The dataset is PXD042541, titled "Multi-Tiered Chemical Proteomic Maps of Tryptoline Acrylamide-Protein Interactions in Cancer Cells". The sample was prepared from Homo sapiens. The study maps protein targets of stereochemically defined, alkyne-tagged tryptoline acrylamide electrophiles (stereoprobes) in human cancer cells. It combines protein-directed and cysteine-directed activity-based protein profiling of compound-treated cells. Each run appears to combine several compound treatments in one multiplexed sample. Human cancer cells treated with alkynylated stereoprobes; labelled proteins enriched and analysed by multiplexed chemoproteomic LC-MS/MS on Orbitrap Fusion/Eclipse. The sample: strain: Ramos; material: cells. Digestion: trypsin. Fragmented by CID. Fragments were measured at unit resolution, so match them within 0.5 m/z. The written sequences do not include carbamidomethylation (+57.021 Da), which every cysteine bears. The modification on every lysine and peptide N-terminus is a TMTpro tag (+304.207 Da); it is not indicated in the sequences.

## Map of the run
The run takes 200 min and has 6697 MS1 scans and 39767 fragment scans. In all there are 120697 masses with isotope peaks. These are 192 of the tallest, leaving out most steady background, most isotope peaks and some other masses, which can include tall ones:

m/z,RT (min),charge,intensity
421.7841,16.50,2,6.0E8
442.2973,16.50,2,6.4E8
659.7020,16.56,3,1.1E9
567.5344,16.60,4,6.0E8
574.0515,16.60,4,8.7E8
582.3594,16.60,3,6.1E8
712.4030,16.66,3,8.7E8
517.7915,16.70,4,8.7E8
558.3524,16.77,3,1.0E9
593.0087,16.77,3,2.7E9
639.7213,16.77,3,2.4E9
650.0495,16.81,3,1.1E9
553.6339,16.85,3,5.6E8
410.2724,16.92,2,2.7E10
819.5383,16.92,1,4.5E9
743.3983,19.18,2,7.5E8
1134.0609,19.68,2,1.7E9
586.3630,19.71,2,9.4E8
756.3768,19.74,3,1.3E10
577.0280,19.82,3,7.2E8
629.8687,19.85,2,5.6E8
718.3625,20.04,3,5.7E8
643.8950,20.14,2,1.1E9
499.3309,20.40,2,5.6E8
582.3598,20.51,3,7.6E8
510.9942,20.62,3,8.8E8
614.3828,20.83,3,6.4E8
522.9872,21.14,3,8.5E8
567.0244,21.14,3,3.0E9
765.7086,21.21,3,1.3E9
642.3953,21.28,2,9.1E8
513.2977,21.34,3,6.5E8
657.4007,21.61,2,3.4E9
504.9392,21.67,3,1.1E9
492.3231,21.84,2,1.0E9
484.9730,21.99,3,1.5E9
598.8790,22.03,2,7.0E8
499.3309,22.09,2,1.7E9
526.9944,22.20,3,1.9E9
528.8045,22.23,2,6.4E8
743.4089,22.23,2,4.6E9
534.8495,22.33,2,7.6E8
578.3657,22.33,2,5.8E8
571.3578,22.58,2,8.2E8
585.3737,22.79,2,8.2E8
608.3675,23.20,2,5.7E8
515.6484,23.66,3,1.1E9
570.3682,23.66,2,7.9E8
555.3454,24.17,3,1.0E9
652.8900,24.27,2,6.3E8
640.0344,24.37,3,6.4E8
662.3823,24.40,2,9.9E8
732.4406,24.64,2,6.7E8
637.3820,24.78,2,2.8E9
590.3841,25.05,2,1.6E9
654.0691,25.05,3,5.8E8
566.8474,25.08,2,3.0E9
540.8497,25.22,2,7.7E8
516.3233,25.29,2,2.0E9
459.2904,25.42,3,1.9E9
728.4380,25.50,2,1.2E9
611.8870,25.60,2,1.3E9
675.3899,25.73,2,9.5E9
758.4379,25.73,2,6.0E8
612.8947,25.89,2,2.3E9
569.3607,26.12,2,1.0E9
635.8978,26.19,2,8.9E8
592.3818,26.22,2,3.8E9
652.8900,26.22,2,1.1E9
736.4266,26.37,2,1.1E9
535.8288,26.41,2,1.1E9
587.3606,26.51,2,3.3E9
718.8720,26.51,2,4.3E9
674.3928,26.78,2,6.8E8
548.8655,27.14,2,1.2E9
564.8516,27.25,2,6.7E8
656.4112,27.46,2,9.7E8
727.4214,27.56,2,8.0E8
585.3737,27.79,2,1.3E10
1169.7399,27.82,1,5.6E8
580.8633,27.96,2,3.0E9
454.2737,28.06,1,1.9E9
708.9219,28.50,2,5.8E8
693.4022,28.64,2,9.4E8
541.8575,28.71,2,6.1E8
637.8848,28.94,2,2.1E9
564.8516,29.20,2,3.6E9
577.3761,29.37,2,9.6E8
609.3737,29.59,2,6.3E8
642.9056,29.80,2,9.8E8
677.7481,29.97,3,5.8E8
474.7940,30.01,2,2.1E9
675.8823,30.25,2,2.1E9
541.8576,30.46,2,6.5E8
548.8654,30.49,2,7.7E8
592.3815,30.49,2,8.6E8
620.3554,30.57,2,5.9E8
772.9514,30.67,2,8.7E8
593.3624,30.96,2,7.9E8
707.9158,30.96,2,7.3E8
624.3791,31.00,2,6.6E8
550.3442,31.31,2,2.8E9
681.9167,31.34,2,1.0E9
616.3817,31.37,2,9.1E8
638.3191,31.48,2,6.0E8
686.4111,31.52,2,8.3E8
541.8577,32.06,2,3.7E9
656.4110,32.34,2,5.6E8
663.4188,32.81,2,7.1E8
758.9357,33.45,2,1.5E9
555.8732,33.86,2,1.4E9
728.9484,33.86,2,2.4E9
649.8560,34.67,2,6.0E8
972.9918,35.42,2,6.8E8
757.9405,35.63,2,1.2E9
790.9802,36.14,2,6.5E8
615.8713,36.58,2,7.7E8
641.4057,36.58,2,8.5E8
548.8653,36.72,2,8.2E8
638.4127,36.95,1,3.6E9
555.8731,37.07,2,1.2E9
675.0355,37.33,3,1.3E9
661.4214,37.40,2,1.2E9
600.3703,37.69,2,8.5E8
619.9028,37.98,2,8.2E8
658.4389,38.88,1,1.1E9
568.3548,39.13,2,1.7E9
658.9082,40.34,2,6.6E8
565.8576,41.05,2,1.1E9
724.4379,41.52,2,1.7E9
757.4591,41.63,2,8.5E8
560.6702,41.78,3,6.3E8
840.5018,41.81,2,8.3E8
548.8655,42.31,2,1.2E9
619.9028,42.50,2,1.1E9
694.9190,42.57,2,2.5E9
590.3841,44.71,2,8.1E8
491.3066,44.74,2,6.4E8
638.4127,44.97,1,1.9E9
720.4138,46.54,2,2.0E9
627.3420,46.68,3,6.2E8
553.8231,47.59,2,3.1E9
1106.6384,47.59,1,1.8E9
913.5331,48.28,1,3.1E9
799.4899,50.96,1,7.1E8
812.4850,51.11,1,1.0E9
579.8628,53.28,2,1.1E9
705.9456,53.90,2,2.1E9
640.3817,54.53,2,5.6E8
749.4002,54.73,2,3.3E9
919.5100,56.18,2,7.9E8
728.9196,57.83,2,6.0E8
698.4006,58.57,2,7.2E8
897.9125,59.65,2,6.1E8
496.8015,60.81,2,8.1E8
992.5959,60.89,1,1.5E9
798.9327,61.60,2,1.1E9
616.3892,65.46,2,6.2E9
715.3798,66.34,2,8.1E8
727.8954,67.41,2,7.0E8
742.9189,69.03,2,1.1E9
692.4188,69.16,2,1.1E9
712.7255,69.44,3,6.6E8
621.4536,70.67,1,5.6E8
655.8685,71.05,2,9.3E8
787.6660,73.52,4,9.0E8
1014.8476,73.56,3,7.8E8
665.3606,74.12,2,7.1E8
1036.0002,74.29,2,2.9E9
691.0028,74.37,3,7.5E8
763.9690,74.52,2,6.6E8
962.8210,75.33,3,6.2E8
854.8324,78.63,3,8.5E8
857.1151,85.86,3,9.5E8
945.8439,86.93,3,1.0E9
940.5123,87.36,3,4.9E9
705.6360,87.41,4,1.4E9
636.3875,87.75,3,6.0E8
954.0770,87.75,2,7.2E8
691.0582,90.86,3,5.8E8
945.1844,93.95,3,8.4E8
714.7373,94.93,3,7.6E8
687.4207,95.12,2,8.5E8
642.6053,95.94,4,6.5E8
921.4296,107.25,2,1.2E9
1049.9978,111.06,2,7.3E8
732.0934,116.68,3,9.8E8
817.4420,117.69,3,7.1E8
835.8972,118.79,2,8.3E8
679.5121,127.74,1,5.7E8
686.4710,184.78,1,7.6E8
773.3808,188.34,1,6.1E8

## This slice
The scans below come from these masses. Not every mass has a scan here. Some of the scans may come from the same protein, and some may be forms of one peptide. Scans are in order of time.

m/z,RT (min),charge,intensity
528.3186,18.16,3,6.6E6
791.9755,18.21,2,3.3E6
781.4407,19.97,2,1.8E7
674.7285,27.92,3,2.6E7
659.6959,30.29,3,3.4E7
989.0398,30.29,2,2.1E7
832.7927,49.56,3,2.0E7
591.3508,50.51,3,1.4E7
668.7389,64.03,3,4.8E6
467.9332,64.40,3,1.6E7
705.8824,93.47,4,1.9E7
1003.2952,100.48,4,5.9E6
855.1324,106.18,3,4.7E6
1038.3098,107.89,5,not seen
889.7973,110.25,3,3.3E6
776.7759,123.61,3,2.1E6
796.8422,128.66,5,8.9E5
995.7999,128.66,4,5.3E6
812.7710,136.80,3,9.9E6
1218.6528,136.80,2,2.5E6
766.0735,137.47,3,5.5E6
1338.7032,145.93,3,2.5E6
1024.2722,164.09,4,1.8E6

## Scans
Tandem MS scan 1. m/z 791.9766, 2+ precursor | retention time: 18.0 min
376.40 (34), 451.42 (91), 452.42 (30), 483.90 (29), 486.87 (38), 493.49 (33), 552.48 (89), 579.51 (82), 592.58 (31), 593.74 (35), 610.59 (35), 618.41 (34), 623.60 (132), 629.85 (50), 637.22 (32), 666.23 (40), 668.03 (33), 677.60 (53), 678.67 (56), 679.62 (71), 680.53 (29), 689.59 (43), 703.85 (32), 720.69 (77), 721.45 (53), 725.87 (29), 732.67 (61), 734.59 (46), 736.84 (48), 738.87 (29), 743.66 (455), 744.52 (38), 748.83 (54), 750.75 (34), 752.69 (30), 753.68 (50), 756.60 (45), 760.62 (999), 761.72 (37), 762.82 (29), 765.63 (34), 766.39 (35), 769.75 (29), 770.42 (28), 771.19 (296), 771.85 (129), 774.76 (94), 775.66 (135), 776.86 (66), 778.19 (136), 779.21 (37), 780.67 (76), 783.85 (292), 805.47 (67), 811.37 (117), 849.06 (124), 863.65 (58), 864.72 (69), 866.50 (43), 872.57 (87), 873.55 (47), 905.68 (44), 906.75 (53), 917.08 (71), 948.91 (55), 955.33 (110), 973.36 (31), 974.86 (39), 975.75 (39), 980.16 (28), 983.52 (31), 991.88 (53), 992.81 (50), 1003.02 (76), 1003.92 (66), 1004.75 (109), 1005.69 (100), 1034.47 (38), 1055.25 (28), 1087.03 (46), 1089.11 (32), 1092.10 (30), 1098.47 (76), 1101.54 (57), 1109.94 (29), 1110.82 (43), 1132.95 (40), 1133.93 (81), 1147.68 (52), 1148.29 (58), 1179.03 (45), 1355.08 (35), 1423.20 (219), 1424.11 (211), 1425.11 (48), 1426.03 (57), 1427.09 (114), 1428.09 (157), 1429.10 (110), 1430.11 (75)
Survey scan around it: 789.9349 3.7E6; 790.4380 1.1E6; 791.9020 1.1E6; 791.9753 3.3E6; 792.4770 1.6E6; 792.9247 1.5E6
Match: TSVQGQVQK (confidence 0.90)
Fragment assignments:
451.42  y1
579.51  y2
678.67  y3
863.65  y5
493.49  b2
592.58  b3
905.68  b6
1004.75  b7
760.62  b5-NH3
452.42  y1 isotope
761.72  b5-NH3 isotope

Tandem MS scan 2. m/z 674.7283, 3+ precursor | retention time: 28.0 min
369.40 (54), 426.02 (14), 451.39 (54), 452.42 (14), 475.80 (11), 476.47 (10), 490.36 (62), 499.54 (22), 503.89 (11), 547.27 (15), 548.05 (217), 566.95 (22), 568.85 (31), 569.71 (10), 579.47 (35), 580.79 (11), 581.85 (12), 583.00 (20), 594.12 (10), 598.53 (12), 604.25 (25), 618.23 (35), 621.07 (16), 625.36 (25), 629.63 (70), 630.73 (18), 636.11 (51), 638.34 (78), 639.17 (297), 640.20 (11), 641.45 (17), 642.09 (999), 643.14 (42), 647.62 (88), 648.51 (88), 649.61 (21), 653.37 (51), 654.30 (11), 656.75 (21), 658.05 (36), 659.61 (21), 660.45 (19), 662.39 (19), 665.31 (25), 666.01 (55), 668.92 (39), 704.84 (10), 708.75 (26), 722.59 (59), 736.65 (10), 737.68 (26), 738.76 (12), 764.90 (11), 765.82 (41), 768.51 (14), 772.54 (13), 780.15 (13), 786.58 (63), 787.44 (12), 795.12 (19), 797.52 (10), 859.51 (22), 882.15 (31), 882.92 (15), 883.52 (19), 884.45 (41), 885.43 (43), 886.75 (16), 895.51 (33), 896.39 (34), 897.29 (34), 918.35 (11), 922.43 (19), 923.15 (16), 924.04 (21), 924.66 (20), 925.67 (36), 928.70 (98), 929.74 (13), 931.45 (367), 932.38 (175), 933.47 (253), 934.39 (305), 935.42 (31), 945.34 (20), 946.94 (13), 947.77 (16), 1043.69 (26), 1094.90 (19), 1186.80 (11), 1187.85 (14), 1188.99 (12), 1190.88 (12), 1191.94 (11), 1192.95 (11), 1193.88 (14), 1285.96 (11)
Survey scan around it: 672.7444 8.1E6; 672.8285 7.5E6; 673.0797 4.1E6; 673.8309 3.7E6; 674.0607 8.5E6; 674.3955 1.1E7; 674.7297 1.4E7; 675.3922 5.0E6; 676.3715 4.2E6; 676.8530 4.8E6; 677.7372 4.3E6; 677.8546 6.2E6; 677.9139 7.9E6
Match: KLEDYGEQK (confidence 0.99)
Fragment assignments:
451.39  y1
579.47  y2
708.75  y3
928.70  y5
1043.69  y6
737.68  b1
548.05  b4(2+)
629.63  b5(2+)
658.05  b6(2+)
722.59  b7(2+)
786.58  b8(2+)
452.42  y1 isotope
738.76  b1 isotope
929.74  y5 isotope

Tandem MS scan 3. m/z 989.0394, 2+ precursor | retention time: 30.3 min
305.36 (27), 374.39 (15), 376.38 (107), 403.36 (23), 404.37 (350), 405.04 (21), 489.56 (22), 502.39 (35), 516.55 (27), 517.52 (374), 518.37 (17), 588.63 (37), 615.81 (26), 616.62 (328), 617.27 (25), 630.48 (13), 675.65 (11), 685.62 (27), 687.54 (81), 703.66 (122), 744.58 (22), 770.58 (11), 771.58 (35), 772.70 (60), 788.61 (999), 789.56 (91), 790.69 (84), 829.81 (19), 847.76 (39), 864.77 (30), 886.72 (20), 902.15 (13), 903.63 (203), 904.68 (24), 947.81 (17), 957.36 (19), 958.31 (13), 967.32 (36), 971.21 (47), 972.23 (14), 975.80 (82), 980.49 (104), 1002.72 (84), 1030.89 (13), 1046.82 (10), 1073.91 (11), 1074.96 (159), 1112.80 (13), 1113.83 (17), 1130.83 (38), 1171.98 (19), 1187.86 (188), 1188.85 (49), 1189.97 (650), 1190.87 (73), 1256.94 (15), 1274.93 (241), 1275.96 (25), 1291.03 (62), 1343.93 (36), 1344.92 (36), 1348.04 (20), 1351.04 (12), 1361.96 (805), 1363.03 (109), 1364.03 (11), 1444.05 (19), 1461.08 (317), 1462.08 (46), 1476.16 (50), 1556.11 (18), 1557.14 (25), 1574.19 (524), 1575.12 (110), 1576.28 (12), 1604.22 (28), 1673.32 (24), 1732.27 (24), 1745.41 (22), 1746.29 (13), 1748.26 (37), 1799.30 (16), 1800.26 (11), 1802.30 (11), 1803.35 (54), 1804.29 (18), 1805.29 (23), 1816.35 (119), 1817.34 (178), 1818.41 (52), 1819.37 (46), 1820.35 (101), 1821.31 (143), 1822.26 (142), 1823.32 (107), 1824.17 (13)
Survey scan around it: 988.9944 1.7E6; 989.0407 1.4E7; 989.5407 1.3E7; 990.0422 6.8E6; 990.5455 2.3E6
Match: VLVSSGQVDTGQQQAR (confidence 0.99)
Fragment assignments:
502.39  y4
687.54  y6
788.61  y7
903.63  y8
1002.72  y9
1130.83  y10
1187.86  y11
1274.93  y12
1361.96  y13
1461.08  y14
1574.19  y15
404.37  b1
517.52  b2
616.62  b3
703.66  b4
847.76  b6
975.80  b7
1074.96  b8
1189.97  b9
1291.03  b10
1476.16  b12
1604.22  b13
1732.27  b14
1803.35  b15
771.58  y7-NH3
1343.93  y13-H2O
1557.14  y15-NH3
685.62  b4-H2O
772.70  b5-H2O
376.38  a1
489.56  a2
588.63  a3
980.49  precursor-H2O(2+)
518.37  b2 isotope
789.56  y7 isotope
904.68  y8 isotope
1188.85  y11 isotope
1190.87  b9 isotope
1275.96  y12 isotope
1363.03  y13 isotope
1462.08  y14 isotope
1575.12  y15 isotope
1804.29  b15 isotope

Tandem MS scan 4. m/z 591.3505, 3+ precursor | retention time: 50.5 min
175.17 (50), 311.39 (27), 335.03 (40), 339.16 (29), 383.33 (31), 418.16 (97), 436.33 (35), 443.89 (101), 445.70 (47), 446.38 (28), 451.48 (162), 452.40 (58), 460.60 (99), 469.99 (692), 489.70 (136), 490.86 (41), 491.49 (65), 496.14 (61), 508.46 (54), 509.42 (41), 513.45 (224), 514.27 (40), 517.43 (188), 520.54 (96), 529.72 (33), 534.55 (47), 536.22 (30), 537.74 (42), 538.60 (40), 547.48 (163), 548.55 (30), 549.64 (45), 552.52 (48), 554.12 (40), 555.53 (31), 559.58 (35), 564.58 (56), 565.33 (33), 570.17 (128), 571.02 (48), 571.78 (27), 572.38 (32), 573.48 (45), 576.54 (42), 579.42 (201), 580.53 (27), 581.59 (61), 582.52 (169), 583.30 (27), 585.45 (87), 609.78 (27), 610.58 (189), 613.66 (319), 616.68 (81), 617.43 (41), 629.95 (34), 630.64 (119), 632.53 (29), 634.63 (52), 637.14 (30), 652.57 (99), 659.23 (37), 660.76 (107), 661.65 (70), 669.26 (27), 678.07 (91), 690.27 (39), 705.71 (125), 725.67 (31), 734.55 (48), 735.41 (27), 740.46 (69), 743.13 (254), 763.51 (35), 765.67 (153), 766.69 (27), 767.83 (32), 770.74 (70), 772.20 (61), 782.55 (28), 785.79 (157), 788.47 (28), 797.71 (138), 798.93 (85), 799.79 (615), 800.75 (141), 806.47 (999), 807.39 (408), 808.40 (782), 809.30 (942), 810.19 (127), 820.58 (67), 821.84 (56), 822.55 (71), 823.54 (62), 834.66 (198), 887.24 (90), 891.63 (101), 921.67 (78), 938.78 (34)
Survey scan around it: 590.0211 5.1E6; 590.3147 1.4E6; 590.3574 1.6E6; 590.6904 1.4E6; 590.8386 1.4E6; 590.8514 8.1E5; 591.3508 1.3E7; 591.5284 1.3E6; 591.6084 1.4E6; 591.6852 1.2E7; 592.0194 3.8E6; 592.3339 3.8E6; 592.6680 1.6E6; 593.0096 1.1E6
Match: LESAEGVLRPGAIR (confidence 0.99)
Fragment assignments:
175.17  y1
513.45  y5
782.55  y7
938.78  y9
469.99  y9(2+)
570.17  y11(2+)
613.66  y12(2+)
678.07  y13(2+)
547.48  b2
634.63  b3
705.71  b4
834.66  b5
891.63  b6
630.64  b9(2+)
743.13  b12(2+)
799.79  b13(2+)
652.57  y6-NH3
514.27  y5 isotope
548.55  b2 isotope

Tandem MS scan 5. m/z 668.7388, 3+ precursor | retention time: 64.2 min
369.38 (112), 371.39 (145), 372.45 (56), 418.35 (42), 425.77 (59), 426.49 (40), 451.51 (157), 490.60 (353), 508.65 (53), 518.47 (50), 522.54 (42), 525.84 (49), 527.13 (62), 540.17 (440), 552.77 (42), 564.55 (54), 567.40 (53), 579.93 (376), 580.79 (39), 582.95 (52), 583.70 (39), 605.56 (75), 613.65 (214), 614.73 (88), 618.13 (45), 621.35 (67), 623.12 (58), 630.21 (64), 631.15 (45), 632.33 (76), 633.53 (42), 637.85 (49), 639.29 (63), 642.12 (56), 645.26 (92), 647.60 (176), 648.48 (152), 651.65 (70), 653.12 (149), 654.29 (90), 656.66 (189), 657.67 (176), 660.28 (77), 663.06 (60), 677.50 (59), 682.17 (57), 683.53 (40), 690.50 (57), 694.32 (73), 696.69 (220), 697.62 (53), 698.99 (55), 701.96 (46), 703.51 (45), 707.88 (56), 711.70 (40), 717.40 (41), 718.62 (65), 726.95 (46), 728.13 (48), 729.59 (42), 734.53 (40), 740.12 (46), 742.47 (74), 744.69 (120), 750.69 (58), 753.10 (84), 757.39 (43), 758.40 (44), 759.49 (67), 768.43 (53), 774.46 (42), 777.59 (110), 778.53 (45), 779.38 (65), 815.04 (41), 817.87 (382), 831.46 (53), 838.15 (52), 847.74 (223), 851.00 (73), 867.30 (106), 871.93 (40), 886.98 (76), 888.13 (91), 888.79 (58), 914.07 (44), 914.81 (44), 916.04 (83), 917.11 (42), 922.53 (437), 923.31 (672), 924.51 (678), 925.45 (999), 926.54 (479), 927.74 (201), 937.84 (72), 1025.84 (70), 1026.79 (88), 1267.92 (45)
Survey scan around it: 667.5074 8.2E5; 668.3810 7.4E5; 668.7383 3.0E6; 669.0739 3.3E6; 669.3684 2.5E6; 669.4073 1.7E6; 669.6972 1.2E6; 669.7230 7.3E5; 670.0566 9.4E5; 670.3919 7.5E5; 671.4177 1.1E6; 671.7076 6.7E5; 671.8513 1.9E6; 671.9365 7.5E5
Match: KIEVPSEIEVPR (confidence 0.99)
Fragment assignments:
371.39  y3
613.65  y5
742.47  y6
1267.92  y11
369.38  b1(2+)
490.60  b3(2+)
540.17  b4(2+)
696.69  b7(2+)
753.10  b8(2+)
817.87  b9(2+)
867.30  b10(2+)
916.04  b11(2+)
614.73  y5 isotope

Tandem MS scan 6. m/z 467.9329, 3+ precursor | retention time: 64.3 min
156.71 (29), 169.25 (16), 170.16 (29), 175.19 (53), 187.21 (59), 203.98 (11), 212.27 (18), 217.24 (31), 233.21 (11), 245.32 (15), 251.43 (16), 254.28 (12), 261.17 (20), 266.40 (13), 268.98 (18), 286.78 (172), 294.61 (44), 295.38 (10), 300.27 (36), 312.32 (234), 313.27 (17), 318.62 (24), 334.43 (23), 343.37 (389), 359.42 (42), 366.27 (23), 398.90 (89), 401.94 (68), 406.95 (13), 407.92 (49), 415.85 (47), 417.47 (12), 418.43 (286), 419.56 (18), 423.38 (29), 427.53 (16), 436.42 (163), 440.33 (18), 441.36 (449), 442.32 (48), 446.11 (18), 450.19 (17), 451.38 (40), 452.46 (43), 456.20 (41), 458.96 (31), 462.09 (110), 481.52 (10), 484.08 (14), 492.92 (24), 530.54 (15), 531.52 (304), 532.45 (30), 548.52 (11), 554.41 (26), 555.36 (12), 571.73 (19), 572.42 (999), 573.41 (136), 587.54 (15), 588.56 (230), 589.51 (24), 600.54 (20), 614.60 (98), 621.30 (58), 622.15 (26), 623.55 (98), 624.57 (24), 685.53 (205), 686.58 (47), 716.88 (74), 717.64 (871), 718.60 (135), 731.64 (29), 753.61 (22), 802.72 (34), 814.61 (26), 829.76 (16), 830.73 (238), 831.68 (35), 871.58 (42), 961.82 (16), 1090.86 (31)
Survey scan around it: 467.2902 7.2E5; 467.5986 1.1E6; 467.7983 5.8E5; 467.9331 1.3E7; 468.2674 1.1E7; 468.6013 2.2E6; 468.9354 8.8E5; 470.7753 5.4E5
Match: LLGEIMEHR (confidence 0.99)
Fragment assignments:
175.19  y1
312.32  y2
156.71  y2(2+)
441.36  y3
572.42  y4
286.78  y4(2+)
685.53  y5
343.37  y5(2+)
814.61  y6
407.92  y6(2+)
871.58  y7
436.42  y7(2+)
492.92  y8(2+)
418.43  b1
531.52  b2
588.56  b3
717.64  b4
359.42  b4(2+)
830.73  b5
1090.86  b7
614.60  b8(2+)
423.38  y3-H2O
554.41  y4-H2O
398.90  y6-H2O(2+)
462.09  precursor-H2O(3+)
419.56  b1 isotope
442.32  y3 isotope
532.45  b2 isotope
555.36  y4-H2O isotope
573.41  y4 isotope
589.51  b3 isotope
686.58  y5 isotope
718.60  b4 isotope
831.68  b5 isotope

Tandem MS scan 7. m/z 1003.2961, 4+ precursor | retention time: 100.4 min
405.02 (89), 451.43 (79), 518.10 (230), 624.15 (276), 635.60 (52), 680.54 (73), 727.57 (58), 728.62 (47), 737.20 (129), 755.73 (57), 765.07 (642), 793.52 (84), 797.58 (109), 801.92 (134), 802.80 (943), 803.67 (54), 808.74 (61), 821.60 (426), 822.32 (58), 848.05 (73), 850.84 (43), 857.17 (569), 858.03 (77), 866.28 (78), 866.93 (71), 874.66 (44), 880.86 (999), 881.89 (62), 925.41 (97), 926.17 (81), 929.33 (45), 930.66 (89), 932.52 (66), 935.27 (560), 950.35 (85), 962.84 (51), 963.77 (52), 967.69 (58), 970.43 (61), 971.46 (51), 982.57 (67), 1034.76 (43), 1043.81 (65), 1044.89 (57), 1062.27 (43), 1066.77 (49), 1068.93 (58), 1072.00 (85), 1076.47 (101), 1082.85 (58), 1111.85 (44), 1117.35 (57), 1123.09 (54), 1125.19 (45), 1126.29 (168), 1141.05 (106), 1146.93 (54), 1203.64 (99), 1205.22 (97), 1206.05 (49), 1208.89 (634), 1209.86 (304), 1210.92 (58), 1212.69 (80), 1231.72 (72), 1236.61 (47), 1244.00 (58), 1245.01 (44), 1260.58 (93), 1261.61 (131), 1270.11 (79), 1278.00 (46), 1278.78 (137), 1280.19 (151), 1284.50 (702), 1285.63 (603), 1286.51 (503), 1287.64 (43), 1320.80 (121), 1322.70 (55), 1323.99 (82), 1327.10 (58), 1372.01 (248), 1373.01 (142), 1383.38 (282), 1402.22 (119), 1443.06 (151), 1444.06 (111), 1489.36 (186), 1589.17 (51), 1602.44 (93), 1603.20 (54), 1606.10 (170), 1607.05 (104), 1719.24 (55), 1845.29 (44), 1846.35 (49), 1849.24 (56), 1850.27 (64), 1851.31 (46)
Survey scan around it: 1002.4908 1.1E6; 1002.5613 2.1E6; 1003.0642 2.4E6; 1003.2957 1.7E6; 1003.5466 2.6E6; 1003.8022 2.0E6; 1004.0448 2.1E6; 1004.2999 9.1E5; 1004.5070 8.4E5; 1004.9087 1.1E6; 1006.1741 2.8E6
Match: AKPEPDILEEEKIYAYPSNITSETGFR (confidence 0.99)
Fragment assignments:
797.58  y7
1111.85  y10
1208.89  y11
1372.01  y12
1443.06  y13
1606.10  y14
1719.24  y15
1076.47  y16(2+)
1141.05  y17(2+)
1205.22  y18(2+)
1270.11  y19(2+)
808.74  b2
405.02  b2(2+)
518.10  b4(2+)
624.15  b6(2+)
737.20  b8(2+)
801.92  b9(2+)
866.28  b10(2+)
930.66  b11(2+)
1146.93  b12(2+)
1203.64  b13(2+)
802.80  b13(3+)
857.17  b14(3+)
880.86  b15(3+)
1402.22  b16(2+)
935.27  b16(3+)
1845.29  b25(2+)
1209.86  y11 isotope
1373.01  y12 isotope
1444.06  y13 isotope
1607.05  y14 isotope

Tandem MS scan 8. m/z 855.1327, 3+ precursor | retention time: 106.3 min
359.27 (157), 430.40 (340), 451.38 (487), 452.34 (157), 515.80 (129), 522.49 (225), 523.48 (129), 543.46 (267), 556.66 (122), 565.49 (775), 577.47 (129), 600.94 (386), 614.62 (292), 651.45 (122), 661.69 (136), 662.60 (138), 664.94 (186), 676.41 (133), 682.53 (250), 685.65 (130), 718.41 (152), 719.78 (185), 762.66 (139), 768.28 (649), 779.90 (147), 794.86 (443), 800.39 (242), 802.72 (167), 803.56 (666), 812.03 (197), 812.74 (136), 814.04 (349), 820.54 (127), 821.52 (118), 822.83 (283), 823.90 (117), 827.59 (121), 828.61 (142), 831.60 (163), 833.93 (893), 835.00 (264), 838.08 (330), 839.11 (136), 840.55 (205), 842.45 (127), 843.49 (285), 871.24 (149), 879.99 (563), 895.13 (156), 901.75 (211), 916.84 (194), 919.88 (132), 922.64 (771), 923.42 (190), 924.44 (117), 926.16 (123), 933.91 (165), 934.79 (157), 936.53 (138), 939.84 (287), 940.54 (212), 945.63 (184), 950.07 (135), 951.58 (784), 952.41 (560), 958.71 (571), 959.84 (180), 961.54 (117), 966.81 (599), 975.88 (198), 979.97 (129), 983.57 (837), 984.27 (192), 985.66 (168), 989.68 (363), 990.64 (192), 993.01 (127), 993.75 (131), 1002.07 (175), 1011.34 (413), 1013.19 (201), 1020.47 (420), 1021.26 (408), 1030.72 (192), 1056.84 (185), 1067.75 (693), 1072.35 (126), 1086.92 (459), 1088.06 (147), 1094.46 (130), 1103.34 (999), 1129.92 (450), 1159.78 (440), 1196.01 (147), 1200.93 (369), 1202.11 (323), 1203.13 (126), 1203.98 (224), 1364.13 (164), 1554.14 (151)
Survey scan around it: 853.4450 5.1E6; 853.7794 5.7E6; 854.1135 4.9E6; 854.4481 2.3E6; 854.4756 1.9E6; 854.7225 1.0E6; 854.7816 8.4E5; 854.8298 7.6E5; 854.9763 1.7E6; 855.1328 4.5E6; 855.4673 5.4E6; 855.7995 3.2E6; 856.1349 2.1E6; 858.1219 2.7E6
Match: QLQELNVAYNGAGDTAALALAR (confidence 0.98)
Fragment assignments:
359.27  y3
430.40  y4
543.46  y5
614.62  y6
685.65  y7
901.75  y9
958.71  y10
1086.92  y12
600.94  y13(2+)
682.53  y14(2+)
945.63  y19(2+)
916.84  b5
1030.72  b6
1129.92  b7
768.28  b11(2+)
975.88  b16(2+)
1011.34  b17(2+)
1067.75  b18(2+)
1103.34  b19(2+)
1159.78  b20(2+)
794.86  b12-H2O(2+)
966.81  b16-H2O(2+)
1094.46  b19-H2O(2+)
803.56  b12(2+) or b4
1200.93  b8 or y13
1364.13  b9 or y14
959.84  y10 isotope
1088.06  y12 isotope

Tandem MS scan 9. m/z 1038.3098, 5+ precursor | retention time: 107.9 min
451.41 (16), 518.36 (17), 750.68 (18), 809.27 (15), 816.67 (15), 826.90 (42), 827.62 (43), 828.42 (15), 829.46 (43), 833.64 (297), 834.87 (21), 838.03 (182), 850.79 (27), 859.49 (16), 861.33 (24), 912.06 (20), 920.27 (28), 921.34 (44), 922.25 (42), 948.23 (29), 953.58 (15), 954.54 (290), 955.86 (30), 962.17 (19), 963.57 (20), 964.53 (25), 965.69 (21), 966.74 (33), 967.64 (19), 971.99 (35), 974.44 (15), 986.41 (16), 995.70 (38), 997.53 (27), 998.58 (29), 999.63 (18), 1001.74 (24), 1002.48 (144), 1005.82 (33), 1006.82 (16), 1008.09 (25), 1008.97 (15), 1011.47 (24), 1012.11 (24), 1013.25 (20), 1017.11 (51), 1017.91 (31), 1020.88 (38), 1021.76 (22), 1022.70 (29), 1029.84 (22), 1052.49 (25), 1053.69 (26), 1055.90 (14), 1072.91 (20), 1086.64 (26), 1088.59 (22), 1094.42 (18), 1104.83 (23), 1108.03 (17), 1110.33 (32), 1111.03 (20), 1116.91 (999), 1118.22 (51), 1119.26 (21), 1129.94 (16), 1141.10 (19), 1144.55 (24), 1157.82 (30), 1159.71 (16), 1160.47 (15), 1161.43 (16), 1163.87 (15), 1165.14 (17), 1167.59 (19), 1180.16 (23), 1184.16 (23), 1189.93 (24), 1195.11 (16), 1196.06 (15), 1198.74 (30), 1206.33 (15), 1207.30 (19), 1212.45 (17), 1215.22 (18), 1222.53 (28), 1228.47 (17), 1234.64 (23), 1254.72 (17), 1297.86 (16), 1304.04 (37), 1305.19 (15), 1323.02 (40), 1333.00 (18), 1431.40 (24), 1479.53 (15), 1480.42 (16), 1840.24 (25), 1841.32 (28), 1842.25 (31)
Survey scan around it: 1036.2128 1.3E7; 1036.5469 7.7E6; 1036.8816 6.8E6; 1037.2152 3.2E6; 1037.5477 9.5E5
Match: none found

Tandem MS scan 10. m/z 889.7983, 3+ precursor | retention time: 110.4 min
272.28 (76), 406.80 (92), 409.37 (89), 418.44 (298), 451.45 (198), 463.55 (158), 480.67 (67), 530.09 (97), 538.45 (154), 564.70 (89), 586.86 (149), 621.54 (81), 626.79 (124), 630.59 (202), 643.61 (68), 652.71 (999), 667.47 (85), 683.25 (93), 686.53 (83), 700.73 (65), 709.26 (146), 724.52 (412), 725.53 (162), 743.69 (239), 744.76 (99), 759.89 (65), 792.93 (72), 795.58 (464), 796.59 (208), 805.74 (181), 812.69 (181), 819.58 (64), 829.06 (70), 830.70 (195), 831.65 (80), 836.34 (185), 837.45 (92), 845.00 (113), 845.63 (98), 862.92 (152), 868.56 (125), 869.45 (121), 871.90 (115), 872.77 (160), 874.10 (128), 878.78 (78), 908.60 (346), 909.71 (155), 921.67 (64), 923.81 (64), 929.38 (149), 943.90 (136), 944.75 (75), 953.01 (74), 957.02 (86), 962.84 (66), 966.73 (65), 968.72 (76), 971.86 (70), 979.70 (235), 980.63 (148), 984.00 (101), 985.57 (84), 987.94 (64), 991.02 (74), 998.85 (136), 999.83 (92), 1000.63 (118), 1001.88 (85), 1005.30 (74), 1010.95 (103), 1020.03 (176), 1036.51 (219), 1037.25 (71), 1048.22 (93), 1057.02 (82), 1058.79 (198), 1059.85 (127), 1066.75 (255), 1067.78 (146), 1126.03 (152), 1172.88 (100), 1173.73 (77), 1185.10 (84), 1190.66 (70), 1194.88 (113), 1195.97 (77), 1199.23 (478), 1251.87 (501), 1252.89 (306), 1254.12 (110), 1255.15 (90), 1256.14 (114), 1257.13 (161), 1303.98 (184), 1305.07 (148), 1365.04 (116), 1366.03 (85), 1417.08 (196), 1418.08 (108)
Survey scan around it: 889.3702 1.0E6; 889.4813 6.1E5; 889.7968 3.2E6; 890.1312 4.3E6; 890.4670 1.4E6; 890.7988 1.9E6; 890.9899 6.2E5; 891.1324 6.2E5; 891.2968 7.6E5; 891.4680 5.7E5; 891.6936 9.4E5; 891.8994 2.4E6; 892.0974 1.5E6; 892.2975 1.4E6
Match: LPDLSLDNMIGQSAIAGEEHPR (confidence 0.99)
Fragment assignments:
272.28  y2
409.37  y3
538.45  y4
667.47  y5
724.52  y6
795.58  y7
908.60  y8
979.70  y9
1066.75  y10
1194.88  y11
1251.87  y12
626.79  y12(2+)
683.25  y13(2+)
805.74  y15(2+)
1126.03  y21(2+)
630.59  b3
743.69  b4
830.70  b5
943.90  b6
1058.79  b7
1172.88  b8
1303.98  b9
652.71  b9(2+)
1417.08  b10
812.69  b5-H2O
725.53  y6 isotope
744.76  b4 isotope
796.59  y7 isotope
831.65  b5 isotope
909.71  y8 isotope
944.75  b6 isotope
980.63  y9 isotope
1059.85  b7 isotope
1067.78  y10 isotope
1173.73  b8 isotope
1195.97  y11 isotope
1252.89  y12 isotope
1305.07  b9 isotope
1418.08  b10 isotope

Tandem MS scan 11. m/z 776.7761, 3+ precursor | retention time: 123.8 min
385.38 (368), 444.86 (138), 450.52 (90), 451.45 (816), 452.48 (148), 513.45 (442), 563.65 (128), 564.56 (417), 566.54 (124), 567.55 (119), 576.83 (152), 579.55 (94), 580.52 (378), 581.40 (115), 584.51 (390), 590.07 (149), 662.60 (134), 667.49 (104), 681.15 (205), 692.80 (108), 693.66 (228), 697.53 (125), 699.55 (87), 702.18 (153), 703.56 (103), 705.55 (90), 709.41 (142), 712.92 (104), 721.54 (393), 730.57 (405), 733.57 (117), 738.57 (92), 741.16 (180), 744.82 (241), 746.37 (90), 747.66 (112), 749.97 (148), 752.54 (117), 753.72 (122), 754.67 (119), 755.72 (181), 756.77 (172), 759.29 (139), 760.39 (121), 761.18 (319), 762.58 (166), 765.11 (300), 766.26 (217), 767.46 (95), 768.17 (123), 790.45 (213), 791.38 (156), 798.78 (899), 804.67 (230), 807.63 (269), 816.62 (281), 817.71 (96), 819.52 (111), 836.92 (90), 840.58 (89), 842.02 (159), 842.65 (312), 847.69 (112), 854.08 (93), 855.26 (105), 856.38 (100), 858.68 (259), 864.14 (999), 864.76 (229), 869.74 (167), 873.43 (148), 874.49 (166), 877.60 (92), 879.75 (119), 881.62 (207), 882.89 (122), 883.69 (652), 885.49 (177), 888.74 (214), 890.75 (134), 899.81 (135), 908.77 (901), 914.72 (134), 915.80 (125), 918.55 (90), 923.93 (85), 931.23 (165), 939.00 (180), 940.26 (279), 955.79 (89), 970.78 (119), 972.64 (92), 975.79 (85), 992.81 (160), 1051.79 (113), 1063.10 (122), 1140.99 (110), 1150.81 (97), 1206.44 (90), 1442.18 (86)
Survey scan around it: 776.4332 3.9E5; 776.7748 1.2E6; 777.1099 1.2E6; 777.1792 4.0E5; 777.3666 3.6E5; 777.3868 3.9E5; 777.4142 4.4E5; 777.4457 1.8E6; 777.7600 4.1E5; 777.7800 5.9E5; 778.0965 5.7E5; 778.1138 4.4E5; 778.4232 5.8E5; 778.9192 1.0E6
Match: SISLGDSEGPIVATLAQPLR (confidence 0.99)
Fragment assignments:
385.38  y3
513.45  y4
584.51  y5
697.53  y6
798.78  y7
590.07  y11(2+)
705.55  b4
762.58  b5
877.60  b6
1150.81  b9
681.15  b11(2+)
730.57  b12(2+)
816.62  b14(2+)
873.43  b15(2+)
908.77  b16(2+)
972.64  b17(2+)
721.54  b12-H2O(2+)
864.14  b15-H2O(2+)
564.56  a3

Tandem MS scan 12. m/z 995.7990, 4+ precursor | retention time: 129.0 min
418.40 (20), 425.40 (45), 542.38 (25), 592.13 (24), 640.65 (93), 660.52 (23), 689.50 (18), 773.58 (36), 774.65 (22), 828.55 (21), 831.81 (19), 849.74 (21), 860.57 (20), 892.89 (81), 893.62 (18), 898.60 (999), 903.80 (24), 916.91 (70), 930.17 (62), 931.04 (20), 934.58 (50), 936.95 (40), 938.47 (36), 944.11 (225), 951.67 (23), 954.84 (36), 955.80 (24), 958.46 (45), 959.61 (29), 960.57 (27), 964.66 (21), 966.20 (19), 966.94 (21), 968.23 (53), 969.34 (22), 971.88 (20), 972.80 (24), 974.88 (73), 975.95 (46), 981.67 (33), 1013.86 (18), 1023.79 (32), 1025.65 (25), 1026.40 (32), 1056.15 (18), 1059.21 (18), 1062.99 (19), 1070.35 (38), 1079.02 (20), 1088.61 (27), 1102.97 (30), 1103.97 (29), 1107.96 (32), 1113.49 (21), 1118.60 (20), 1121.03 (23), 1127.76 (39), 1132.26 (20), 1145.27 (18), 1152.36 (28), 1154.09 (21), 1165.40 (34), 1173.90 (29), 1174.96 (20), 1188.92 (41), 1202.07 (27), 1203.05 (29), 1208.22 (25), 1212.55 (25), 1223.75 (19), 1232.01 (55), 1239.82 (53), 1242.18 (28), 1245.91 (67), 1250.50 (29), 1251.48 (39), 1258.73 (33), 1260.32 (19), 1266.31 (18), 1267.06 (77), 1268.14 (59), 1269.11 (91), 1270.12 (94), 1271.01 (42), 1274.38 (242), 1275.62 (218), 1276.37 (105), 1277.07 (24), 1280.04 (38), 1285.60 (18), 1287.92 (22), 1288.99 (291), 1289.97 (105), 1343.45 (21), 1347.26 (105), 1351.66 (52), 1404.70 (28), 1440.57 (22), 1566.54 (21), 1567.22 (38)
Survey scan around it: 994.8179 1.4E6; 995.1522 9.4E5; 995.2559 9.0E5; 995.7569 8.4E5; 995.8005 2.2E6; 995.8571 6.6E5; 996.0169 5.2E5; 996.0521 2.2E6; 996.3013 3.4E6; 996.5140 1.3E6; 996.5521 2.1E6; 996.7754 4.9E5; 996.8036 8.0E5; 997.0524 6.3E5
Match: INQLSELADPLKDELNLADSEVDNQKR (confidence 0.99)
Fragment assignments:
964.66  y5
640.65  y8(2+)
968.23  y14(2+)
1025.65  y15(2+)
898.60  y18(3+)
418.40  b1
660.52  b3
773.58  b4
1023.79  b13(2+)
1288.99  b9 or y17-H2O(2+)
774.65  b4 isotope

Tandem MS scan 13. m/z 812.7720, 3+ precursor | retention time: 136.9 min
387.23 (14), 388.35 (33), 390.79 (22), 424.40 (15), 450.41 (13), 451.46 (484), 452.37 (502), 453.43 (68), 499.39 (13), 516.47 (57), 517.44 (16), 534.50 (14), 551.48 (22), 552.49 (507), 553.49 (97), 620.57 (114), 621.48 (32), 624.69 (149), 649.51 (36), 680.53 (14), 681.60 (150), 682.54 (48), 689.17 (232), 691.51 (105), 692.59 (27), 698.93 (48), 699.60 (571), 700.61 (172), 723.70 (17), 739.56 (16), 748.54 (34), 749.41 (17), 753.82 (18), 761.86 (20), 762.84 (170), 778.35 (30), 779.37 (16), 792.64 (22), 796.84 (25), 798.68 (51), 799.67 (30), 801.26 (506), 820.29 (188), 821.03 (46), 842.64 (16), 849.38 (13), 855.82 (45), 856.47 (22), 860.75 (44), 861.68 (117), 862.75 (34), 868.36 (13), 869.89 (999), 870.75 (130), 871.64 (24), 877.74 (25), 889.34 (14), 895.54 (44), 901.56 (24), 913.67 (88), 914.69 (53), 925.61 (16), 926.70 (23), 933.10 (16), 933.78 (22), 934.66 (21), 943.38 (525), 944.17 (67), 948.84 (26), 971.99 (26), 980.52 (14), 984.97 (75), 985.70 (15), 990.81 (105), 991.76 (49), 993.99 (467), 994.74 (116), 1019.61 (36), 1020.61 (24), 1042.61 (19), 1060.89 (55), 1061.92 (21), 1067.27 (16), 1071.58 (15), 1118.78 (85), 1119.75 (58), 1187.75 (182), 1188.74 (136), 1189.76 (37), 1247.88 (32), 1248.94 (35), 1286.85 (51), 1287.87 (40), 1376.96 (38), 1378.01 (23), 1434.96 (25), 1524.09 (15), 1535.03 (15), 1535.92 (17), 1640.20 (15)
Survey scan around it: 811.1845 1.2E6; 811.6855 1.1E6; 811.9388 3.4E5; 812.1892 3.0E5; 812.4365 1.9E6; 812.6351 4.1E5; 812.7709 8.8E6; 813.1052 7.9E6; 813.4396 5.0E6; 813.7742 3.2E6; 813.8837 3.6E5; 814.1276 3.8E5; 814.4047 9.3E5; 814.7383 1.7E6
Match: FPAAGLEQEEFDVFTK (confidence 0.99)
Fragment assignments:
451.46  y1
552.49  y2
699.60  y3
798.68  y4
913.67  y5
1060.89  y6
452.37  b1
620.57  b3
691.51  b4
748.54  b5
861.68  b6
990.81  b7
1118.78  b8
1247.88  b9
624.69  b9(2+)
1376.96  b10
689.17  b10(2+)
762.84  b11(2+)
820.29  b12(2+)
869.89  b13(2+)
943.38  b14(2+)
993.99  b15(2+)
681.60  y3-H2O
453.43  b1 isotope
553.49  y2 isotope
621.48  b3 isotope
692.59  b4 isotope
700.61  y3 isotope
749.41  b5 isotope
799.67  y4 isotope
862.75  b6 isotope
914.69  y5 isotope
991.76  b7 isotope
1061.92  y6 isotope
1119.75  b8 isotope
1378.01  b10 isotope

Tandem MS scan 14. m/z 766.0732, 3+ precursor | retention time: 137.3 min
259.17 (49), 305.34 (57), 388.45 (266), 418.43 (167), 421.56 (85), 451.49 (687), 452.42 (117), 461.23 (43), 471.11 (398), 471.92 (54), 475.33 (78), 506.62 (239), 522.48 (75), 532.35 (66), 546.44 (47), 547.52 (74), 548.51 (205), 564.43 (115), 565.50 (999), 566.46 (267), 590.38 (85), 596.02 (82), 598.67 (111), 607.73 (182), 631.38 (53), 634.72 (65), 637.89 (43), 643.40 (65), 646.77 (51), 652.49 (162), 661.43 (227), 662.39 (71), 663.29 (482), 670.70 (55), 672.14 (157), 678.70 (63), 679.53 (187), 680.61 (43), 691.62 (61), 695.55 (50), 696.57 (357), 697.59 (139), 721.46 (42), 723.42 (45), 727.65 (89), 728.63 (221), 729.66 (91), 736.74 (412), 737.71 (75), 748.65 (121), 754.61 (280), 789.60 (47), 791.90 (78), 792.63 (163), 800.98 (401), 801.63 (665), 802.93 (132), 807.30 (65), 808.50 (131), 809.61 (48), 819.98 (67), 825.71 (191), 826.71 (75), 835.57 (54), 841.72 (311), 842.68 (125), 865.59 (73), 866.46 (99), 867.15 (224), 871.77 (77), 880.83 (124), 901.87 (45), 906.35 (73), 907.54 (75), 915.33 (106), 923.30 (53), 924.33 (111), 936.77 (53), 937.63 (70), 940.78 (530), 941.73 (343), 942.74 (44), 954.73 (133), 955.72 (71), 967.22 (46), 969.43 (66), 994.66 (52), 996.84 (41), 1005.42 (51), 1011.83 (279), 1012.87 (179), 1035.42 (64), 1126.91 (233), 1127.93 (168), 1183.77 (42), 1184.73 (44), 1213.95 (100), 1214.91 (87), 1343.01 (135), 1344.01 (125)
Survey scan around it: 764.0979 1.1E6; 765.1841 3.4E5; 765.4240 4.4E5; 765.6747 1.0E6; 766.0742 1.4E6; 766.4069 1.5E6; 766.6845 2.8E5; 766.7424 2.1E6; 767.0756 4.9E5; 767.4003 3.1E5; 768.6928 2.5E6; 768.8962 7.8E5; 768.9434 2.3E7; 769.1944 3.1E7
Match: IFYLVADSEEEMNK (confidence 0.99)
Fragment assignments:
451.49  y1
696.57  y3
825.71  y4
954.73  y5
643.40  y8(2+)
418.43  b1
841.72  b4
421.56  b4(2+)
940.78  b5
471.11  b5(2+)
1011.83  b6
506.62  b6(2+)
1126.91  b7
1213.95  b8
607.73  b8(2+)
1343.01  b9
672.14  b9(2+)
736.74  b10(2+)
800.98  b11(2+)
937.63  y5-NH3
598.67  b8-H2O(2+)
663.29  b9-H2O(2+)
727.65  b10-H2O(2+)
548.51  y2-NH3 or b2-NH3
565.50  y2 or b2
728.63  b3 or y10(2+)
866.46  y12(2+) or b12(2+)
452.42  y1 isotope
697.59  y3 isotope
826.71  y4 isotope
842.68  b4 isotope
941.73  b5 isotope
955.72  y5 isotope
1012.87  b6 isotope
1127.93  b7 isotope
1214.91  b8 isotope
1344.01  b9 isotope

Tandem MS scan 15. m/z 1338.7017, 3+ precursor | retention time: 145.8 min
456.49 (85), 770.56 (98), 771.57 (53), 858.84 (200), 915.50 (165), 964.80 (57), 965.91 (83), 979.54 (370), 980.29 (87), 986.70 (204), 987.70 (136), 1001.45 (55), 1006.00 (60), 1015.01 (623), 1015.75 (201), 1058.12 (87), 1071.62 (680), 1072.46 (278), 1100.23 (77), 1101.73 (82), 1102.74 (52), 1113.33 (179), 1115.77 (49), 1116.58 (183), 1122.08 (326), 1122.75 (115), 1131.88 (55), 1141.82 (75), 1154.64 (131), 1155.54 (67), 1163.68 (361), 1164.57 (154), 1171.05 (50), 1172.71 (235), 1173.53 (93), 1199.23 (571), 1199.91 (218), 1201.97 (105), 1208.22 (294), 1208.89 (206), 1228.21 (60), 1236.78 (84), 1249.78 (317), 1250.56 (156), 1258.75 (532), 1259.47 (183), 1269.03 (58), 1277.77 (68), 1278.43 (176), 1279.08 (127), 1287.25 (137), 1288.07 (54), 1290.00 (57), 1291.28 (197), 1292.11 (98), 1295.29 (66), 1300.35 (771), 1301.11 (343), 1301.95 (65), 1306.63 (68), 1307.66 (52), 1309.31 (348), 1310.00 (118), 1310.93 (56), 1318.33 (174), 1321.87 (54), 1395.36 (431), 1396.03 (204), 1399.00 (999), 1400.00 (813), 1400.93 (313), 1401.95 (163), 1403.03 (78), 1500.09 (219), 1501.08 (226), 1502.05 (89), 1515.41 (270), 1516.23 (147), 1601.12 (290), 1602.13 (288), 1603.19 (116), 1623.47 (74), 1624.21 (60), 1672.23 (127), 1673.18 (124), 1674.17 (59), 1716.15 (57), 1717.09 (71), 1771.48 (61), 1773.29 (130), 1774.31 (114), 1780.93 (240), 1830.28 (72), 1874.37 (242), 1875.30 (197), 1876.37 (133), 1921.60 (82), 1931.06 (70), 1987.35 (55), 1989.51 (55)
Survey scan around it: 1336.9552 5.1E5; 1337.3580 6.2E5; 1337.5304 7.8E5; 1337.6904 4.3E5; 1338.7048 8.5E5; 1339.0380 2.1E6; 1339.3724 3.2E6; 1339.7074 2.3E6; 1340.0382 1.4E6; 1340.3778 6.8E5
Match: RPSSVGELASLGQELQAITTATTPSLDSEGQEPALR (confidence 0.99)
Fragment assignments:
456.49  y4
770.56  y7
986.70  y9
1101.73  y10
1399.00  y13
1500.09  y14
1601.12  y15
1672.23  y16
1773.29  y17
1874.37  y18
1987.35  y19
1279.08  y24(2+)
1201.97  b9
1716.15  b14
858.84  b14(2+)
915.50  b15(2+)
1015.01  b17(2+)
1122.08  b19(2+)
771.57  y7 isotope
987.70  y9 isotope
1102.74  y10 isotope
1400.00  y13 isotope
1501.08  y14 isotope
1602.13  y15 isotope
1673.18  y16 isotope
1717.09  b14 isotope
1774.31  y17 isotope
1875.30  y18 isotope

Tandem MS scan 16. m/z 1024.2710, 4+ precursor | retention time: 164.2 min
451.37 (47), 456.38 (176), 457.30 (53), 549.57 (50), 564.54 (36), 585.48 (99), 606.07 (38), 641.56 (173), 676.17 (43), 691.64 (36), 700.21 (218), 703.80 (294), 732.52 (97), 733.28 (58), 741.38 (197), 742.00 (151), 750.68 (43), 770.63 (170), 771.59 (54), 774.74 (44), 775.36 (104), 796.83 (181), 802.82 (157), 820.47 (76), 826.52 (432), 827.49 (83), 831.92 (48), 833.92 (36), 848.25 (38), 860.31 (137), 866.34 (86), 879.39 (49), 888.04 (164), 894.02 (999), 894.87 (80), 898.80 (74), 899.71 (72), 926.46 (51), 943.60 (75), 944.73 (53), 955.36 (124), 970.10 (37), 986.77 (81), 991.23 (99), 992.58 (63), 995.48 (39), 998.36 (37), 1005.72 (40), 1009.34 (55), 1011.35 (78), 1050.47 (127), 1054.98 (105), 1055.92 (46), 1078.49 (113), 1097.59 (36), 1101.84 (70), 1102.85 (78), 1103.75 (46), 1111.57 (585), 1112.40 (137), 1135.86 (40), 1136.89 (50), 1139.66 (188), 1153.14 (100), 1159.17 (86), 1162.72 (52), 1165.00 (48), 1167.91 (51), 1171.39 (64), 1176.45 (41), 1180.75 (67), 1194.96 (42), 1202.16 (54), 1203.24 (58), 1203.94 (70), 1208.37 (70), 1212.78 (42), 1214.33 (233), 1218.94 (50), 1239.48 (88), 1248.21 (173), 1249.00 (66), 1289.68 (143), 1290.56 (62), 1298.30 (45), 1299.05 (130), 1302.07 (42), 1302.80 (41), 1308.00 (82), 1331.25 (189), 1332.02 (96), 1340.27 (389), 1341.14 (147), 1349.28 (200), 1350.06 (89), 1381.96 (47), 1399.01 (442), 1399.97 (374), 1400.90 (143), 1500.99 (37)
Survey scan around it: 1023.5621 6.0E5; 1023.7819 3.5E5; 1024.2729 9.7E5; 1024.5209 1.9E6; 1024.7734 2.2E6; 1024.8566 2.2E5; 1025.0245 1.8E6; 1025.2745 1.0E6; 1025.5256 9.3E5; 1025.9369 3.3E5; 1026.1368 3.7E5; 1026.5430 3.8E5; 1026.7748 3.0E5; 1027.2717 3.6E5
Match: unidentified

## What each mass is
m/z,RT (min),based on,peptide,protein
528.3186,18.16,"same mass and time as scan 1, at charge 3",TSVQGQVQK,BMP2K
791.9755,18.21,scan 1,TSVQGQVQK,BMP2K
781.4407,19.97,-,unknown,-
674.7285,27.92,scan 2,KLEDYGEQK,POLE
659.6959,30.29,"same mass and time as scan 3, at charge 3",VLVSSGQVDTGQQQAR,WDR62
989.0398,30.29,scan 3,VLVSSGQVDTGQQQAR,WDR62
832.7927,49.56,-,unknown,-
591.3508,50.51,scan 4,LESAEGVLRPGAIR,POLE
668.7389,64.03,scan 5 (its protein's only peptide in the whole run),KIEVPSEIEVPR,REC8 (rests on one peptide)
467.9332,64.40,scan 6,LLGEIMEHR,SMC6
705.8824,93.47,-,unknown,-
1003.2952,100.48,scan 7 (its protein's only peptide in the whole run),AKPEPDILEEEKIYAYPSNITSETGFR,TMEM192 (rests on one peptide)
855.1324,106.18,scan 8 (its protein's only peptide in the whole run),QLQELNVAYNGAGDTAALALAR,NLRX1 (rests on one peptide)
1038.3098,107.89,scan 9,unknown,-
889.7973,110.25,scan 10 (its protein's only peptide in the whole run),LPDLSLDNMIGQSAIAGEEHPR,WDR11 (rests on one peptide)
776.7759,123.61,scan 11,SISLGDSEGPIVATLAQPLR,WDR62
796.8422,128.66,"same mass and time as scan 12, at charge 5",INQLSELADPLKDELNLADSEVDNQKR,SMC6
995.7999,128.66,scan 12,INQLSELADPLKDELNLADSEVDNQKR,SMC6
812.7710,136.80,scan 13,FPAAGLEQEEFDVFTK,BMP2K
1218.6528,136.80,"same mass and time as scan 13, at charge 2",FPAAGLEQEEFDVFTK,BMP2K
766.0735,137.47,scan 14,IFYLVADSEEEMNK,GAB1
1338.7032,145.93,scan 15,RPSSVGELASLGQELQAITTATTPSLDSEGQEPALR,WDR62
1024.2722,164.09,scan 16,unknown,-

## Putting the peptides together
- Scans 1 and 13: 2 peptides of BMP-2-inducible protein kinase (BMP2K, Q9NSY1). These scans cover residues 727-735 and 885-900 of its 1161 residues.
- Scans 2 and 4: 2 peptides of DNA polymerase epsilon catalytic subunit A (POLE, Q07864). These scans cover residues 1042-1050 and 1295-1308 of its 2286 residues.
- Scans 3, 11 and 15: 3 peptides of WD repeat-containing protein 62 (WDR62, O43379). These scans cover residues 1226-1281 and 1432-1447 of its 1518 residues.
- Scans 6 and 12: 2 peptides of Structural maintenance of chromosomes protein 6 (SMC6, Q96SB8). These scans cover residues 787-813 and 918-926 of its 1091 residues.